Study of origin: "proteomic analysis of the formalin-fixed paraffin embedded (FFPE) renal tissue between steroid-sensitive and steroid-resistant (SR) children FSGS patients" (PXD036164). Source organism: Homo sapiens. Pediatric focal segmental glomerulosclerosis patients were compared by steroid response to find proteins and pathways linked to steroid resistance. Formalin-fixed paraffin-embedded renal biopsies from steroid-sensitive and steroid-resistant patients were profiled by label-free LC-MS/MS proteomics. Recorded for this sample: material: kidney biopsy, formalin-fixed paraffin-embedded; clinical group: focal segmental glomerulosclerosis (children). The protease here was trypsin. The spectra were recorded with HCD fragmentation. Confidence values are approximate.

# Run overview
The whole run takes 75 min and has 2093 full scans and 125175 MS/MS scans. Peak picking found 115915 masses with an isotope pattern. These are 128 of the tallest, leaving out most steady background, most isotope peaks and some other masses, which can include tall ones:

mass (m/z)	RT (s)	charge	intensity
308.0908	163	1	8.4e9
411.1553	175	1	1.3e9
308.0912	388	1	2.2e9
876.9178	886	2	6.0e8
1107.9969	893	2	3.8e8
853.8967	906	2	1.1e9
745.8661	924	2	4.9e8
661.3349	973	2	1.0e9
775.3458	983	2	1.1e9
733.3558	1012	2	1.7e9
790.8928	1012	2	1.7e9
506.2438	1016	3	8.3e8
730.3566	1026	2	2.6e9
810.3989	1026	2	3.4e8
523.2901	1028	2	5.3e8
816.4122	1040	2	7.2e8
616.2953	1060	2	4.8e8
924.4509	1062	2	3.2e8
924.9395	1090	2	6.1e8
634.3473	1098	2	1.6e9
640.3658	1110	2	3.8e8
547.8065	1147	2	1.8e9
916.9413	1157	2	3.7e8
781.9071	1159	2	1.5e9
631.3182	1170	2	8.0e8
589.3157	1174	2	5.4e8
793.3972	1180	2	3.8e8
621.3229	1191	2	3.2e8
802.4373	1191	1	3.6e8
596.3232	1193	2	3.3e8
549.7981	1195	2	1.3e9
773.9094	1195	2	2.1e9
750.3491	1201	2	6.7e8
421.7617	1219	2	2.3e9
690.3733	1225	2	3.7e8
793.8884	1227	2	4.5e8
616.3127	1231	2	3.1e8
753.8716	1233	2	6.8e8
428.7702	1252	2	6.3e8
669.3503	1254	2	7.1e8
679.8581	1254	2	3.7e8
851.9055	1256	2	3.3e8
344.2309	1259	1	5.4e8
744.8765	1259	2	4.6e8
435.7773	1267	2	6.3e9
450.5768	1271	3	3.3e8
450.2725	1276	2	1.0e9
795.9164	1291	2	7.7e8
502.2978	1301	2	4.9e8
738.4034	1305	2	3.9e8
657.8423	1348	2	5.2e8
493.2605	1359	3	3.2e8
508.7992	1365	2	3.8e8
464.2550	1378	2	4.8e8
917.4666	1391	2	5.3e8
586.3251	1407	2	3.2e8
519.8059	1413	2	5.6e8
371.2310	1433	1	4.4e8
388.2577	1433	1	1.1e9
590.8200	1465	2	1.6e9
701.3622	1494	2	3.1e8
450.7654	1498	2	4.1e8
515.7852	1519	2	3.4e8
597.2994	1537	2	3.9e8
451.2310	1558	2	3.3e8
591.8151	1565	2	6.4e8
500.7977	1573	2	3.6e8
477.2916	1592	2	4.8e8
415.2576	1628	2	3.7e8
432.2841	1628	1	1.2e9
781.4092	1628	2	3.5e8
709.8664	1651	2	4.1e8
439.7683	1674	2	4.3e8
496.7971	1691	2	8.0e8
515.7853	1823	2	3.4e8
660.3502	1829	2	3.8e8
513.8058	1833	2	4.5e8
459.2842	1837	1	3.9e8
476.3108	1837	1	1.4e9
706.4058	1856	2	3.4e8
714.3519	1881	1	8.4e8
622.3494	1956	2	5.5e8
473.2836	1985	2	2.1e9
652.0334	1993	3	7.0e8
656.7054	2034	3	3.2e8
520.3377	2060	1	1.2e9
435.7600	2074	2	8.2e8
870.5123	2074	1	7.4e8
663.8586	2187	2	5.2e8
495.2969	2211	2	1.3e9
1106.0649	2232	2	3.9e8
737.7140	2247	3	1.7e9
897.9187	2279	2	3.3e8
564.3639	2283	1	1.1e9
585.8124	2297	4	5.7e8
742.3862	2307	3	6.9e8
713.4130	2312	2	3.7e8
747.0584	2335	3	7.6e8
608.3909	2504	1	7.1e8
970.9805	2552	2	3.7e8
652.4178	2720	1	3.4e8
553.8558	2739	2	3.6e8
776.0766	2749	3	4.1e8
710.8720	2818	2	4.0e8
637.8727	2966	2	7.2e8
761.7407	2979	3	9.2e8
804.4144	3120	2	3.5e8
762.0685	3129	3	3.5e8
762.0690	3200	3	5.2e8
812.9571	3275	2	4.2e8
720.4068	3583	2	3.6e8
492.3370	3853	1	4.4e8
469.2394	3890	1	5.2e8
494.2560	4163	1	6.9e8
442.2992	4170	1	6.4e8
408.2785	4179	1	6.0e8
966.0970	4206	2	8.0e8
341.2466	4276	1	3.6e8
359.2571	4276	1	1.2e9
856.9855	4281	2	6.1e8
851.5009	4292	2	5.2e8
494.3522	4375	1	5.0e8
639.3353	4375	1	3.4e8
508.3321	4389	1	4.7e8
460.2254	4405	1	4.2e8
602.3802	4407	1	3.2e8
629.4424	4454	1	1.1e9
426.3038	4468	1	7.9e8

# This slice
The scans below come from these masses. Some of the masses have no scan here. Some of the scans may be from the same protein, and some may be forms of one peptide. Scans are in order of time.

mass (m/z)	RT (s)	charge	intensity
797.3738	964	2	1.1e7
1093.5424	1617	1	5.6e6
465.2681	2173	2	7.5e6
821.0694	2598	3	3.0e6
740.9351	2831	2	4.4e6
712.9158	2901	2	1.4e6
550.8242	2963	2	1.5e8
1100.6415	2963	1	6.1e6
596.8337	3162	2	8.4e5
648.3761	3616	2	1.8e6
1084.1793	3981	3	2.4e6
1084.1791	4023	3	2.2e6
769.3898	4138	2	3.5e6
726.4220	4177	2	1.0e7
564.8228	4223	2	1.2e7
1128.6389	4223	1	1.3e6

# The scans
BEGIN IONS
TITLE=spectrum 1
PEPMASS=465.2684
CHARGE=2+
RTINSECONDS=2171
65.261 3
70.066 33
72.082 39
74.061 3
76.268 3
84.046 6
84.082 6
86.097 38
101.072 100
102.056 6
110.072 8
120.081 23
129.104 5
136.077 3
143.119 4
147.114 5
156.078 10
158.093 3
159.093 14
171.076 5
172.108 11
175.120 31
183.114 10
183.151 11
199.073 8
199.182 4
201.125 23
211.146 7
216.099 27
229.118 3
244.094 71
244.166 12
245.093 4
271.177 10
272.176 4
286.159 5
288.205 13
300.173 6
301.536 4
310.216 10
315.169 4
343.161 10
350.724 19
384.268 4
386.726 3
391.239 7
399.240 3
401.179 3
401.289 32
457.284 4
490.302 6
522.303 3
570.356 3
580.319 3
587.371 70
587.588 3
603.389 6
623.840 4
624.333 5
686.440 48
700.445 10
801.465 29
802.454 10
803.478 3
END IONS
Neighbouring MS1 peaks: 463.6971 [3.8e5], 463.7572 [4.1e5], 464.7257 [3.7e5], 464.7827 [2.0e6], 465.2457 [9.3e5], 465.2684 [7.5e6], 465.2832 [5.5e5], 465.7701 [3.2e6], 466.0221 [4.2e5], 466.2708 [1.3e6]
Candidate sequences:
1. (+57.02)-ADVWLIR [fairly high]
From: UDP-glucuronosyltransferase 2B7 (UGT2B7, P16662)
Peak annotations: 175.120: y(1), 288.205: y(2), 401.289: y(3), 587.371: y(4), 686.440: y(5), 801.465: y(6), 244.094: b(2), 343.161: b(3), 158.093: y(1)-NH3, 271.177: y(2)-NH3, 101.072: a(1), 216.099: a(2), 315.169: a(3), 272.176: WL-CO internal, 286.159: VW internal, 300.173: WL internal, 399.240: VWL internal, 72.082: imm. V, 86.097: imm. L/I, 159.093: imm. W

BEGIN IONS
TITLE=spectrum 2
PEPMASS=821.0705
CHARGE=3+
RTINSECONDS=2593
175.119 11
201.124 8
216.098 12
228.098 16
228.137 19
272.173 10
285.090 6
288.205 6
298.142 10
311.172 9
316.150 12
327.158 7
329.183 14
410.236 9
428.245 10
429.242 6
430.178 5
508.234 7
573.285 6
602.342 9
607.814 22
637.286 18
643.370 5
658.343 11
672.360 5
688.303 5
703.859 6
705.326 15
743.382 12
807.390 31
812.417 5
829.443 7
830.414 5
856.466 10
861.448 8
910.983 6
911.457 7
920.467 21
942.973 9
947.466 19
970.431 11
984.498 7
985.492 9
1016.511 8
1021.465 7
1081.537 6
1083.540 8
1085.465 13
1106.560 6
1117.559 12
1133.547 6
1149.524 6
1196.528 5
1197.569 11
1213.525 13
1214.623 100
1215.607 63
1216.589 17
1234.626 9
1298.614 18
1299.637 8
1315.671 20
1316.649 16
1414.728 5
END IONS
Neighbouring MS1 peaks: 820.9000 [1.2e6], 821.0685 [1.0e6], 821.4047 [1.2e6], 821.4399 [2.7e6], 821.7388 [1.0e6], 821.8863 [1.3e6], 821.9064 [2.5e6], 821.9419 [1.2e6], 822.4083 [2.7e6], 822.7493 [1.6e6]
Candidate sequences:
1. WDQFYSEVLGRPTTLSETM(+15.99)GK [low]
From: UDP-glucuronosyltransferase 2B7 (UGT2B7, P16662), if the peptide is right
Peak annotations: 703.859: y(13)(2+), 861.448: y(16)(2+), 942.973: y(17)(2+), 1016.511: y(18)(2+), 430.178: b(3), 829.443: y(16)-CH4SO(2+), 1149.524: b(20)-NH3(2+)

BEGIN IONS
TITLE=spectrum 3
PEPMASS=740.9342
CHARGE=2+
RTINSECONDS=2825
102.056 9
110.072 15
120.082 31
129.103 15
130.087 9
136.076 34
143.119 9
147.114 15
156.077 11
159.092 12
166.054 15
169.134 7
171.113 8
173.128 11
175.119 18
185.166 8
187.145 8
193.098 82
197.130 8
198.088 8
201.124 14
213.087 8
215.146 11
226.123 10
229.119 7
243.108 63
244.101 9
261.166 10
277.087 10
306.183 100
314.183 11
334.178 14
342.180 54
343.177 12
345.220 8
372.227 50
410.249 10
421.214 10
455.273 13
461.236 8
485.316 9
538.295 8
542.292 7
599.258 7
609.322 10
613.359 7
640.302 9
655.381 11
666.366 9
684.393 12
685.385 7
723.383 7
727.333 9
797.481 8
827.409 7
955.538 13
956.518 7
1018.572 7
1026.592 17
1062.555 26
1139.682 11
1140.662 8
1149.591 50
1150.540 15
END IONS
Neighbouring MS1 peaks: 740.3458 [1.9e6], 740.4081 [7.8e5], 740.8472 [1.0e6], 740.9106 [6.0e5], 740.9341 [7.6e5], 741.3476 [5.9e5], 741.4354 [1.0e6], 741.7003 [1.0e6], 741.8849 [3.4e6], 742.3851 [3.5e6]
Candidate sequences:
1. (+57.02)-ANVIASALAQIPQK [medium]
From: UDP-glucuronosyltransferase 2B7 (UGT2B7, P16662), if the peptide is right
Peak annotations: 147.114: y(1), 372.227: y(3), 485.316: y(4), 613.359: y(5), 684.393: y(6), 797.481: y(7), 1026.592: y(10), 1139.682: y(11), 243.108: b(2), 342.180: b(3), 129.103: y(1)-H2O, 130.087: y(1)-NH3, 666.366: b(7)-H2O, 314.183: a(3)

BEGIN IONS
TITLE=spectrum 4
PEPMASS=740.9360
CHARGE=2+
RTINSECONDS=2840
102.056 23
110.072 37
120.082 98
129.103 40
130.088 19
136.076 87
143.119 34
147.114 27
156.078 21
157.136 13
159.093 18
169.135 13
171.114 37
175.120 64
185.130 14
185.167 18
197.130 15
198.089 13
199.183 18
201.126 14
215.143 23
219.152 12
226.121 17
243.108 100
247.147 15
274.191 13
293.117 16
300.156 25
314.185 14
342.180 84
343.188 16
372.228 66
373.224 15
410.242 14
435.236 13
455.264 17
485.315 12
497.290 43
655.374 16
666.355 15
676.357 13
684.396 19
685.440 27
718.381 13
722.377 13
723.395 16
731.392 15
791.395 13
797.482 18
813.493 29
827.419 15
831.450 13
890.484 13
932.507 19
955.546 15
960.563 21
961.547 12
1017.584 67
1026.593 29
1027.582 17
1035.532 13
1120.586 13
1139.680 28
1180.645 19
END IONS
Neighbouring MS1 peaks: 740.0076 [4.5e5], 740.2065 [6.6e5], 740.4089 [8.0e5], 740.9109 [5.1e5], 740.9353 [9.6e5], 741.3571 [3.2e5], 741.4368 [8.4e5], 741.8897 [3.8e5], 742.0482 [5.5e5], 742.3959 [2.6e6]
Candidate sequences:
1. (+57.02)-ANVIASALAQIPQK [medium]
From: UDP-glucuronosyltransferase 2B7 (UGT2B7, P16662), if the peptide is right
Peak annotations: 147.114: y(1), 372.228: y(3), 485.315: y(4), 684.396: y(6), 797.482: y(7), 955.546: y(9), 1026.593: y(10), 1139.680: y(11), 243.108: b(2), 342.180: b(3), 455.264: b(4), 129.103: y(1)-H2O, 130.088: y(1)-NH3, 666.355: b(7)-H2O, 314.185: a(3), 410.242: AQIP internal

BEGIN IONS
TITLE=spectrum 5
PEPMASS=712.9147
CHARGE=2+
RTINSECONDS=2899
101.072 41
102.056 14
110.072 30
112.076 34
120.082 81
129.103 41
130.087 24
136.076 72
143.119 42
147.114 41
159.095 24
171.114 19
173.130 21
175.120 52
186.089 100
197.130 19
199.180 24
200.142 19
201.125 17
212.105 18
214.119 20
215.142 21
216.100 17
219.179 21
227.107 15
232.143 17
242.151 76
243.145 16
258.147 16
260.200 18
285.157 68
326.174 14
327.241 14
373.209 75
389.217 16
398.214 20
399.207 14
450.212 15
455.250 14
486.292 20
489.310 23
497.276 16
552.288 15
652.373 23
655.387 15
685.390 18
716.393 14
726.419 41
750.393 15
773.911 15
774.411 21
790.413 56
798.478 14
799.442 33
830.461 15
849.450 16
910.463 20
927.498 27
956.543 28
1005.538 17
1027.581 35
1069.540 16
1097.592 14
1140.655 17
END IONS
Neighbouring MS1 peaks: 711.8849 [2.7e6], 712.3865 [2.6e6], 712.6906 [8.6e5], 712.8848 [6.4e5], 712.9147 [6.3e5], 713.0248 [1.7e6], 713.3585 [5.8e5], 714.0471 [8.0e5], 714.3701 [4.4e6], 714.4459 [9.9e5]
Candidate sequences:
1. ANVIASALAQIPQ(+0.98)K [high]
From: UDP-glucuronosyltransferase 2B7 (UGT2B7, P16662)
Peak annotations: 147.114: y(1), 373.209: y(3), 486.292: y(4), 685.390: y(6), 798.478: y(7), 956.543: y(9), 1027.581: y(10), 1140.655: y(11), 186.089: b(2), 285.157: b(3), 129.103: y(1)-H2O, 130.087: y(1)-NH3, 258.147: y(2)-H2O, 101.072: imm. Q

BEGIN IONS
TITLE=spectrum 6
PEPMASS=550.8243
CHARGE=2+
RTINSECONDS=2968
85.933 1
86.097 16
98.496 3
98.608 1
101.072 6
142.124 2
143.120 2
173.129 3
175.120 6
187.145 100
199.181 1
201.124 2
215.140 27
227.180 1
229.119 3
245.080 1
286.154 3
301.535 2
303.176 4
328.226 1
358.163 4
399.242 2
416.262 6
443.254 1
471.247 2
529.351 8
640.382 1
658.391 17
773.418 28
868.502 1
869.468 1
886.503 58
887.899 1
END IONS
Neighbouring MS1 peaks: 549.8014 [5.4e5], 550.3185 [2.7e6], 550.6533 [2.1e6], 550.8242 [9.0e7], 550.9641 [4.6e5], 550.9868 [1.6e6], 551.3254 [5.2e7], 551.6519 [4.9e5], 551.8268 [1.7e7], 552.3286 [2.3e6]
Candidate sequences:
1. TILDELIQR [high]
From: UDP-glucuronosyltransferase 2B7 (UGT2B7, P16662)
Peak annotations: 175.120: y(1), 303.176: y(2), 416.262: y(3), 529.351: y(4), 658.391: y(5), 773.418: y(6), 886.503: y(7), 215.140: b(2), 328.226: b(3), 443.254: b(4), 286.154: y(2)-NH3, 399.242: y(3)-NH3, 640.382: y(5)-H2O, 868.502: y(7)-H2O, 869.468: y(7)-NH3, 187.145: a(2), 201.124: LD-CO internal, 229.119: LD internal, 245.080: DE internal, 358.163: LDE internal, 471.247: ILDE internal, 86.097: imm. L/I, 101.072: imm. Q

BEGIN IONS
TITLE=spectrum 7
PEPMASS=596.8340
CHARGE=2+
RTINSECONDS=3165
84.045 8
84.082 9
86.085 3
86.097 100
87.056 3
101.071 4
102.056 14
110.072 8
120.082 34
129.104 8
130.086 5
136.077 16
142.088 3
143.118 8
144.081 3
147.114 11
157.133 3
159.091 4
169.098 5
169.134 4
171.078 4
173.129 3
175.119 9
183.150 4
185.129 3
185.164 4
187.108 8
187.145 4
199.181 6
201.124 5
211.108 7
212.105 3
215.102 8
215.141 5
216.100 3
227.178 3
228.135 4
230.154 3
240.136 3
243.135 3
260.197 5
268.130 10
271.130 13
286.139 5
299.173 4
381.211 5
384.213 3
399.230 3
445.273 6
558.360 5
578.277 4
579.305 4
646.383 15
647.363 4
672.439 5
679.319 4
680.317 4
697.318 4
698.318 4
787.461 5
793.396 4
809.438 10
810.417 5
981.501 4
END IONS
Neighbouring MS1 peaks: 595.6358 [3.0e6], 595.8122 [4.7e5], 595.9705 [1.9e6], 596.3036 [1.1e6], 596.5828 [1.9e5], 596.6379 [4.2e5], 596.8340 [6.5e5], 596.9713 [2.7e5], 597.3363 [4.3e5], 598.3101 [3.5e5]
Candidate sequences:
1. (+27.99)-IEIYPTSLTK [fairly high]
From: UDP-glucuronosyltransferase 2B7 (UGT2B7, P16662)
Peak annotations: 147.114: y(1), 646.383: y(6), 809.438: y(7), 142.088: b(1), 271.130: b(2), 384.213: b(3), 129.104: y(1)-H2O, 130.086: y(1)-NH3, 230.154: y(2)-H2O, 243.135: a(2), 268.130: PTS-H2O internal, 286.139: PTS internal, 84.045: imm. E-H2O, 84.082: imm. K-NH3, 86.097: imm. L/I, 102.056: imm. E, 136.077: imm. Y

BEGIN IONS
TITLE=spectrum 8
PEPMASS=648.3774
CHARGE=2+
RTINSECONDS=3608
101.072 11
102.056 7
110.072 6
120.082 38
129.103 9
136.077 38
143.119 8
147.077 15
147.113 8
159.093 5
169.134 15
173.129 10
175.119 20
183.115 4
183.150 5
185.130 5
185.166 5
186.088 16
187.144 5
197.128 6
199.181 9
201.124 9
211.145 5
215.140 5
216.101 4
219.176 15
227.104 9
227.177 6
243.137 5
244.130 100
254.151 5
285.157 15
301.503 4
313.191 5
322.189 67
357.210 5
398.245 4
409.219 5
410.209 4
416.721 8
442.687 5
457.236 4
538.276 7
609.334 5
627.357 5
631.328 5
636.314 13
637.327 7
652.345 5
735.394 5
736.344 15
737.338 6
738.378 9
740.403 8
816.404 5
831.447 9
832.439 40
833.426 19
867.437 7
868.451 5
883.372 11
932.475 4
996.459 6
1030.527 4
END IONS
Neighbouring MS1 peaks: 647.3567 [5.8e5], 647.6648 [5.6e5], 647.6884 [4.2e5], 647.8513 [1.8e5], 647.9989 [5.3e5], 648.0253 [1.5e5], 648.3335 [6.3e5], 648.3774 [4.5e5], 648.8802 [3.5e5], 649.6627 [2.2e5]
Relative to scan 5, the neutral mass is about 129.07 Da lighter. Shared peaks include that scan's b(2) and b(3). Shifted by that mass: scan 5's y(3) to 244.130 (y(2) here), y(4) to 357.210 (y(3) here).
Candidate sequences:
1. ANVIASALAQIPQ [high]
From: UDP-glucuronosyltransferase 2B7 (UGT2B7, P16662)
Peak annotations: 147.077: y(1), 244.130: y(2), 357.210: y(3), 186.088: b(2), 285.157: b(3), 398.245: b(4), 627.357: b(7), 227.104: y(2)-NH3, 609.334: b(7)-H2O, 313.191: LAQ internal, 101.072: imm. Q

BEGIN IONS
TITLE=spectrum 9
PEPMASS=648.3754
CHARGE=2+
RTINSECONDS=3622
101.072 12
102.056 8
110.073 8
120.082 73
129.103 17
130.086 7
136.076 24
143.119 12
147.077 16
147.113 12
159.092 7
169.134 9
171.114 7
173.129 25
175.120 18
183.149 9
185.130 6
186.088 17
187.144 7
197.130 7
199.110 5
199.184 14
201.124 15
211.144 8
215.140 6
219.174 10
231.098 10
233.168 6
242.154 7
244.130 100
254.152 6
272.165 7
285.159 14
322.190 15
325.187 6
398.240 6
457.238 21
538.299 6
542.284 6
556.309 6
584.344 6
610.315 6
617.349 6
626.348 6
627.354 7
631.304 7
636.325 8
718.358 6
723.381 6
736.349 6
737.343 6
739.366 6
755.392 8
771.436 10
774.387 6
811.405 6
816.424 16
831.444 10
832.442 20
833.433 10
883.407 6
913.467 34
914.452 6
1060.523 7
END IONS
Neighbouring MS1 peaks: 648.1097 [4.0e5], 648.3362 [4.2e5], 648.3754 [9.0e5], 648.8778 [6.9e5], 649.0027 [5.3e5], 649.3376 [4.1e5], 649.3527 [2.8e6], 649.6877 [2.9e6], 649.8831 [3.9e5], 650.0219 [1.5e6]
The same precursor as scan 8 and at about the same time. Shared peaks include that scan's b(2), b(3), b(4), b(7), y(1) and y(2).
Candidate sequences:
1. ANVIASALAQIPQ [high]
From: UDP-glucuronosyltransferase 2B7 (UGT2B7, P16662)
Peak annotations: 147.077: y(1), 244.130: y(2), 186.088: b(2), 285.159: b(3), 398.240: b(4), 556.309: b(6), 627.354: b(7), 538.299: b(6)-H2O, 610.315: b(7)-NH3, 101.072: imm. Q

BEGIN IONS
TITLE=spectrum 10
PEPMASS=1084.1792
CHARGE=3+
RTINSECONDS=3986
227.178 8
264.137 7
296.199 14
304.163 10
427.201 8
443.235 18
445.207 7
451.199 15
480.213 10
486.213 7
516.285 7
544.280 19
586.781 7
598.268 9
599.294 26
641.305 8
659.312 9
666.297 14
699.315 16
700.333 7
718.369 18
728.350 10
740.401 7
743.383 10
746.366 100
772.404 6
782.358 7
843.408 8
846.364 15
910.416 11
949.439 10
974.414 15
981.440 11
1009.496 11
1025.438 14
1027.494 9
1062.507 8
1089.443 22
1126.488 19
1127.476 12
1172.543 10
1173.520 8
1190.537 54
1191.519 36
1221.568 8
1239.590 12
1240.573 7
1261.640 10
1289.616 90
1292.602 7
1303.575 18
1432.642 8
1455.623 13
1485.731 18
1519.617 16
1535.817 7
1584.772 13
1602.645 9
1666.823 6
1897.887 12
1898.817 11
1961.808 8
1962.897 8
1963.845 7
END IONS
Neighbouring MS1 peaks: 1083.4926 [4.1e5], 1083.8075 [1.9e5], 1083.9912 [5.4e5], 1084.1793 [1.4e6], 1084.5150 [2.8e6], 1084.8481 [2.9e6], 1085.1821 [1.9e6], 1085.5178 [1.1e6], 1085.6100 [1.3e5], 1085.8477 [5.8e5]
Candidate sequences:
1. HSGGFIFPPSYVPVVM(+15.99)SELTDQM(+31.99)TFMER [very low]
2. HSGGFIFPPSYVPVVM(+15.99)SELTDQMTFM(+31.99)ER [very low]
From: UDP-glucuronosyltransferase 2B7 (UGT2B7, P16662), if the peptide is right
Peak annotations (top candidate): 304.163: y(2), 846.364: y(6), 974.414: y(7), 1089.443: y(8), 1303.575: y(10), 1519.617: y(12), 981.440: y(16)(2+), 486.213: b(5), 599.294: b(6), 746.366: b(7), 843.408: b(8), 1027.494: b(10), 1289.616: b(12), 1485.731: b(14), 743.383: b(14)(2+), 666.297: y(5)-NH3, 1897.887: y(16)-CH4SO, 949.439: y(16)-CH4SO(2+), 728.350: b(7)-H2O, 1009.496: b(10)-H2O, 1172.543: b(11)-H2O, 586.781: b(11)-H2O(2+), 718.369: a(7), 1261.640: a(12), 296.199: VPV internal, 443.235: PVVM(+15.99) internal, 445.207: PPSY internal, 544.280: PPSYV internal, 659.312: PVVM(+15.99)SE internal

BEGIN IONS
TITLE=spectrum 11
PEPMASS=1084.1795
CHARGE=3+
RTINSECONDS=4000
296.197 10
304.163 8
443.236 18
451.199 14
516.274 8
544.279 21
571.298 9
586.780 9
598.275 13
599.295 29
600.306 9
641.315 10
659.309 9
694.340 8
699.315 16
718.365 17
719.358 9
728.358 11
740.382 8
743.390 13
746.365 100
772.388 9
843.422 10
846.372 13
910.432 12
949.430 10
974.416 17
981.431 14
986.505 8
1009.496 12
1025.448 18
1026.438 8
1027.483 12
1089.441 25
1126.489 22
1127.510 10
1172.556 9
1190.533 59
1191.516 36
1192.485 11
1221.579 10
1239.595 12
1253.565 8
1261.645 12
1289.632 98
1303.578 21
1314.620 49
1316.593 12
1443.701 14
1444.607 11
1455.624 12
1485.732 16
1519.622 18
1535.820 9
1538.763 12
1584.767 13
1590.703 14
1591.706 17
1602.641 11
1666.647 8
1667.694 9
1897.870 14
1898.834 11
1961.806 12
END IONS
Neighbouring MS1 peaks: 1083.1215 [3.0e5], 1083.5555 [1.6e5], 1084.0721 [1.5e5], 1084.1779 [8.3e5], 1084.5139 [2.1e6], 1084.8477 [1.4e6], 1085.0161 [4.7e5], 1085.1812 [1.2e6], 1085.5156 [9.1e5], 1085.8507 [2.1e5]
Candidate sequences:
1. HSGGFIFPPSYVPVVM(+31.99)SELTDQMTFM(+15.99)ER [very low]
2. HSGGFIFPPSYVPVVMSELTDQM(+31.99)TFM(+15.99)ER [very low]
From: UDP-glucuronosyltransferase 2B7 (UGT2B7, P16662), if the peptide is right
Peak annotations (top candidate): 304.163: y(2), 451.199: y(3), 598.275: y(4), 699.315: y(5), 1666.647: y(13), 981.431: y(16)(2+), 599.295: b(6), 746.365: b(7), 843.422: b(8), 1027.483: b(10), 1289.632: b(12), 1485.732: b(14), 743.390: b(14)(2+), 1897.870: y(16)-CH4SO, 728.358: b(7)-H2O, 1009.496: b(10)-H2O, 1172.556: b(11)-H2O, 586.780: b(11)-H2O(2+), 571.298: a(6), 718.365: a(7), 1261.645: a(12), 296.197: VPV internal, 544.279: PPSYV internal

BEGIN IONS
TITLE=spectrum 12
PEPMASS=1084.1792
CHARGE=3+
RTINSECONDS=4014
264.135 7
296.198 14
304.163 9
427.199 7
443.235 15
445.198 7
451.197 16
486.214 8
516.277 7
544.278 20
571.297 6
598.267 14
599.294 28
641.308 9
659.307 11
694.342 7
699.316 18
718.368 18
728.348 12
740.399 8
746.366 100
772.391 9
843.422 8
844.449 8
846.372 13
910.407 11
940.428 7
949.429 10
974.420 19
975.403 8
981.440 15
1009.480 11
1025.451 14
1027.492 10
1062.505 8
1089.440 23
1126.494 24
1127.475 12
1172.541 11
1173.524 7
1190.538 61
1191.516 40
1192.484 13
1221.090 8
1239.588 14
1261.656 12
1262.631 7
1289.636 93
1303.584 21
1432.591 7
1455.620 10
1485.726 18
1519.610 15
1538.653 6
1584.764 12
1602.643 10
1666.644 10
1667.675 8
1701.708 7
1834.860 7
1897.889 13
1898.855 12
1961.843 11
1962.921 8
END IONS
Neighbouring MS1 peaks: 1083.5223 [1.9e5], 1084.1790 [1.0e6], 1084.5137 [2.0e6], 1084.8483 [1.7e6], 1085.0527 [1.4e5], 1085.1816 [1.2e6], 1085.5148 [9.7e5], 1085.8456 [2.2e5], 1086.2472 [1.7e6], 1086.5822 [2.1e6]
Candidate sequences:
1. HSGGFIFPPSYVPVVM(+31.99)SELTDQMTFM(+15.99)ER [very low]
2. HSGGFIFPPSYVPVVMSELTDQM(+31.99)TFM(+15.99)ER [very low]
From: UDP-glucuronosyltransferase 2B7 (UGT2B7, P16662), if the peptide is right
Peak annotations (top candidate): 304.163: y(2), 451.197: y(3), 598.267: y(4), 699.316: y(5), 1666.644: y(13), 1961.843: y(16), 981.440: y(16)(2+), 486.214: b(5), 599.294: b(6), 746.366: b(7), 843.422: b(8), 1027.492: b(10), 1289.636: b(12), 1485.726: b(14), 1834.860: b(17), 728.348: b(7)-H2O, 1009.480: b(10)-H2O, 1172.541: b(11)-H2O, 571.297: a(6), 718.368: a(7), 296.198: VPV internal, 544.278: PPSYV internal

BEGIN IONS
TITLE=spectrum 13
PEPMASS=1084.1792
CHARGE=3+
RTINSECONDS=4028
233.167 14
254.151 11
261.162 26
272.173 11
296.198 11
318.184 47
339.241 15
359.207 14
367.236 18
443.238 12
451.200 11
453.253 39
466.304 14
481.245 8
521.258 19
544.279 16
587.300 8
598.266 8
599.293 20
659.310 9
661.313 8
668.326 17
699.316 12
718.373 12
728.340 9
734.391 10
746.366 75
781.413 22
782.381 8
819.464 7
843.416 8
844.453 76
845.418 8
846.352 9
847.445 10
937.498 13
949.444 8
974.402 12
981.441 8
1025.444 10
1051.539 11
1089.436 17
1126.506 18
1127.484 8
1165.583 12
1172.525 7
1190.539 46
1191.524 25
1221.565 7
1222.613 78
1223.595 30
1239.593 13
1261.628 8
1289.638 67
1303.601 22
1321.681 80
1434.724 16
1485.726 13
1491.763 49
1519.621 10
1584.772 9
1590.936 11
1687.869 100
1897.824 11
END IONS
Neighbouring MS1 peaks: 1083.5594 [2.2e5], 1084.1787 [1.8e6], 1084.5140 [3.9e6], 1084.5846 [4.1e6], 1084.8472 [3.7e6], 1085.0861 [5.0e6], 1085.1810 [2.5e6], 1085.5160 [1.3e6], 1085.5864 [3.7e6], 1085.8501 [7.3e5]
Candidate sequences:
1. HSGGFIFPPSYVPVVM(+15.99)SELTDQM(+31.99)TFMER [very low]
2. HSGGFIFPPSYVPVVM(+15.99)SELTDQMTFM(+31.99)ER [very low]
From: UDP-glucuronosyltransferase 2B7 (UGT2B7, P16662), if the peptide is right
Peak annotations (top candidate): 846.352: y(6), 974.402: y(7), 1089.436: y(8), 1519.621: y(12), 981.441: y(16)(2+), 599.293: b(6), 746.366: b(7), 843.416: b(8), 1289.638: b(12), 1485.726: b(14), 949.444: y(16)-CH4SO(2+), 728.340: b(7)-H2O, 718.373: a(7)

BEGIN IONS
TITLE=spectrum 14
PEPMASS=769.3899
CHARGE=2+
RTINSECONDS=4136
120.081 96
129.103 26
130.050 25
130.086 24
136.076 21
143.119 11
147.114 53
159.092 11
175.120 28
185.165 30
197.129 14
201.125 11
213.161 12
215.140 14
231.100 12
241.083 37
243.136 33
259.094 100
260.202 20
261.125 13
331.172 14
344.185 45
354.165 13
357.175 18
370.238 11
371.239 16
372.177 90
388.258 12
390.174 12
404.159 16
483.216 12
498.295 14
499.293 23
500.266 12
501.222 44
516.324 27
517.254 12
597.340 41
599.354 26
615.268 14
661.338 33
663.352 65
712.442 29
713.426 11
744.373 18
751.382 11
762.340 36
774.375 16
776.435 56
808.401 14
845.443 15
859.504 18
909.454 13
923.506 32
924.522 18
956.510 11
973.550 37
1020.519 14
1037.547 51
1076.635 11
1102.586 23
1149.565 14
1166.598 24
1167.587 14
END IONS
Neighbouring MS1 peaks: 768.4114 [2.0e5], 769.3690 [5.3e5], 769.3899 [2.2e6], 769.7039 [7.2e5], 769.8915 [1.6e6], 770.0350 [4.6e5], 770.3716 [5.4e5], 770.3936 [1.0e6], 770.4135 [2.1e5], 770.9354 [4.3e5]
Candidate sequences:
1. (+27.99)-TELENFIM(+15.99)QQIK [fairly high]
From: UDP-glucuronosyltransferase 2B7 (UGT2B7, P16662)
Peak annotations: 147.114: y(1), 260.202: y(2), 388.258: y(3), 516.324: y(4), 663.352: y(5), 776.435: y(6), 923.506: y(7), 1037.547: y(8), 1166.598: y(9), 130.050: b(1), 259.094: b(2), 372.177: b(3), 501.222: b(4), 615.268: b(5), 762.340: b(6), 129.103: y(1)-H2O, 130.086: y(1)-NH3, 499.293: y(4)-NH3, 599.354: y(5)-CH4SO, 712.442: y(6)-CH4SO, 859.504: y(7)-CH4SO, 973.550: y(8)-CH4SO, 1020.519: y(8)-NH3, 1149.565: y(9)-NH3, 241.083: b(2)-H2O, 354.165: b(3)-H2O, 483.216: b(4)-H2O, 231.100: a(2), 344.185: a(3), 215.140: EL-CO internal, 243.136: EL internal, 404.159: M(+15.99)QQ internal, 120.081: imm. F

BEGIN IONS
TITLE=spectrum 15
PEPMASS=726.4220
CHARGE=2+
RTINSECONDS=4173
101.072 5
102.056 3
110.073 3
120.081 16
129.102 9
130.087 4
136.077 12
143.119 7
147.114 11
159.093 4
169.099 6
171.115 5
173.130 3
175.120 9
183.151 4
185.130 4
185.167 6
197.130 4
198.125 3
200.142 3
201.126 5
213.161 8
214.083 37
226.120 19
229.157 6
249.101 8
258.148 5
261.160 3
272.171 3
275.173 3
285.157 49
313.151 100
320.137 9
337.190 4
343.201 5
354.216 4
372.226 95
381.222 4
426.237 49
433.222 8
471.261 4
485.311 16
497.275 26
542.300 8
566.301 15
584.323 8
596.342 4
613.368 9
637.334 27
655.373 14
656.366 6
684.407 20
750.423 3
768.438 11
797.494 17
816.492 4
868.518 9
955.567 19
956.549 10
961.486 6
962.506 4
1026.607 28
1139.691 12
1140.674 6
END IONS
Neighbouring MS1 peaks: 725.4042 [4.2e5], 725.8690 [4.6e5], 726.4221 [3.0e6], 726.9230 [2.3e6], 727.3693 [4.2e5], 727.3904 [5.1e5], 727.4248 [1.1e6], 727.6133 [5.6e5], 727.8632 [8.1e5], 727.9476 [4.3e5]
Candidate sequences:
1. (+27.99)-ANVIASALAQIPQK [fairly high]
From: UDP-glucuronosyltransferase 2B7 (UGT2B7, P16662)
Peak annotations: 147.114: y(1), 275.173: y(2), 372.226: y(3), 485.311: y(4), 613.368: y(5), 684.407: y(6), 797.494: y(7), 955.567: y(9), 1026.607: y(10), 1139.691: y(11), 214.083: b(2), 313.151: b(3), 426.237: b(4), 497.275: b(5), 129.102: y(1)-H2O, 130.087: y(1)-NH3, 258.148: y(2)-NH3, 354.216: y(3)-H2O, 596.342: y(5)-NH3, 566.301: b(6)-H2O, 637.334: b(7)-H2O, 750.423: b(8)-H2O, 285.157: a(3), 185.130: IA internal, 185.167: VI-CO internal, 198.125: PQ-CO internal, 213.161: VI internal, 226.120: PQ internal, 343.201: IASA internal, 101.072: imm. Q

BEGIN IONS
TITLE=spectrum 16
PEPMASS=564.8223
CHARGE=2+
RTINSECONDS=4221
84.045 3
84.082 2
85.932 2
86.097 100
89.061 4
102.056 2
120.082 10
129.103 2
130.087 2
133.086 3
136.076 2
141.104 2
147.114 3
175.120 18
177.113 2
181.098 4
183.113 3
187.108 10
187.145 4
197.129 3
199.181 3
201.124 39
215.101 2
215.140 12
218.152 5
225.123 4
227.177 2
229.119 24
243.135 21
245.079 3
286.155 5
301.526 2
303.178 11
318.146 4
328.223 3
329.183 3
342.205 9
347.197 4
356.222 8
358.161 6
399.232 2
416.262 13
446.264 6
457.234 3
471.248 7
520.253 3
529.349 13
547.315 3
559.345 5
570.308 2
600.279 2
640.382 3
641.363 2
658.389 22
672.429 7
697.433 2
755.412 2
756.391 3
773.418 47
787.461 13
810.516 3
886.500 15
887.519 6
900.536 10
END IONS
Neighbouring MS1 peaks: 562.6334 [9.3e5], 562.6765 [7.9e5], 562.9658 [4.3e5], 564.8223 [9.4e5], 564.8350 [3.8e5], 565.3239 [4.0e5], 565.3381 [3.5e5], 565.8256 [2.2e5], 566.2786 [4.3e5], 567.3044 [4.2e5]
Against scan 6, this peptide measures about 28.00 Da heavier. The peaks in common include scan 6's y(1), y(2), y(3), y(4), y(5), y(6) and y(7). Shifted by that mass: scan 6's b(2) to 243.135, b(3) to 356.222, b(4) to 471.248.
Candidate sequences:
1. (+27.99)-TILDELIQR [fairly high]
From: UDP-glucuronosyltransferase 2B7 (UGT2B7, P16662)
Peak annotations: 175.120: y(1), 303.178: y(2), 416.262: y(3), 529.349: y(4), 658.389: y(5), 773.418: y(6), 886.500: y(7), 243.135: b(2), 356.222: b(3), 471.248: b(4), 600.279: b(5), 286.155: y(2)-NH3, 399.232: y(3)-NH3, 640.382: y(5)-H2O, 641.363: y(5)-NH3, 755.412: y(6)-H2O, 756.391: y(6)-NH3, 225.123: b(2)-H2O, 102.056: a(1), 215.140: a(2), 328.223: a(3), 199.181: IL-CO internal, 201.124: LD-CO internal, 227.177: IL internal, 229.119: LD internal, 245.079: DE internal, 342.205: ILD internal, 358.161: LDE internal, 84.045: imm. E-H2O, 86.097: imm. L/I

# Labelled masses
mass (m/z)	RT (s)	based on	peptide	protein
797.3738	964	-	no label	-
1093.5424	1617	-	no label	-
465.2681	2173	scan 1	(+57.02)-ADVWLIR	UGT2B7
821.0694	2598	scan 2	WDQFYSEVLGRPTTLSETM(+15.99)GK (uncertain)	UGT2B7, if the peptide is right
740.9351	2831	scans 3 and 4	(+57.02)-ANVIASALAQIPQK (uncertain)	UGT2B7, if the peptide is right
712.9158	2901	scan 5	ANVIASALAQIPQ(+0.98)K	UGT2B7
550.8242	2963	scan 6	TILDELIQR	UGT2B7
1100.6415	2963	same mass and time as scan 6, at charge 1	TILDELIQR	UGT2B7
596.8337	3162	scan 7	(+27.99)-IEIYPTSLTK	UGT2B7
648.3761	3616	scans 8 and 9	ANVIASALAQIPQ	UGT2B7
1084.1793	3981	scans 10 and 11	HSGGFIFPPSYVPVVM(+15.99)SELTDQM(+31.99)TFMER (only a guess)	UGT2B7, if the peptide is right
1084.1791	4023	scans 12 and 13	HSGGFIFPPSYVPVVM(+31.99)SELTDQMTFM(+15.99)ER (only a guess)	UGT2B7, if the peptide is right
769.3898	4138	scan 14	(+27.99)-TELENFIM(+15.99)QQIK	UGT2B7
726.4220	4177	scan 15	(+27.99)-ANVIASALAQIPQK	UGT2B7
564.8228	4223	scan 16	(+27.99)-TILDELIQR	UGT2B7
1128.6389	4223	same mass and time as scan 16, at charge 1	(+27.99)-TILDELIQR	UGT2B7

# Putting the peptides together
- Scans 1, 5, 6, 7, 8, 9, 14, 15 and 16: 6 peptides of UDP-glucuronosyltransferase 2B7 (UGT2B7, P16662). These scans cover residues 41-49, 74-95, 253-259 and 321-334 of its 529 residues. Scans 2, 3, 4, 10, 11, 12 and 13 may belong here too.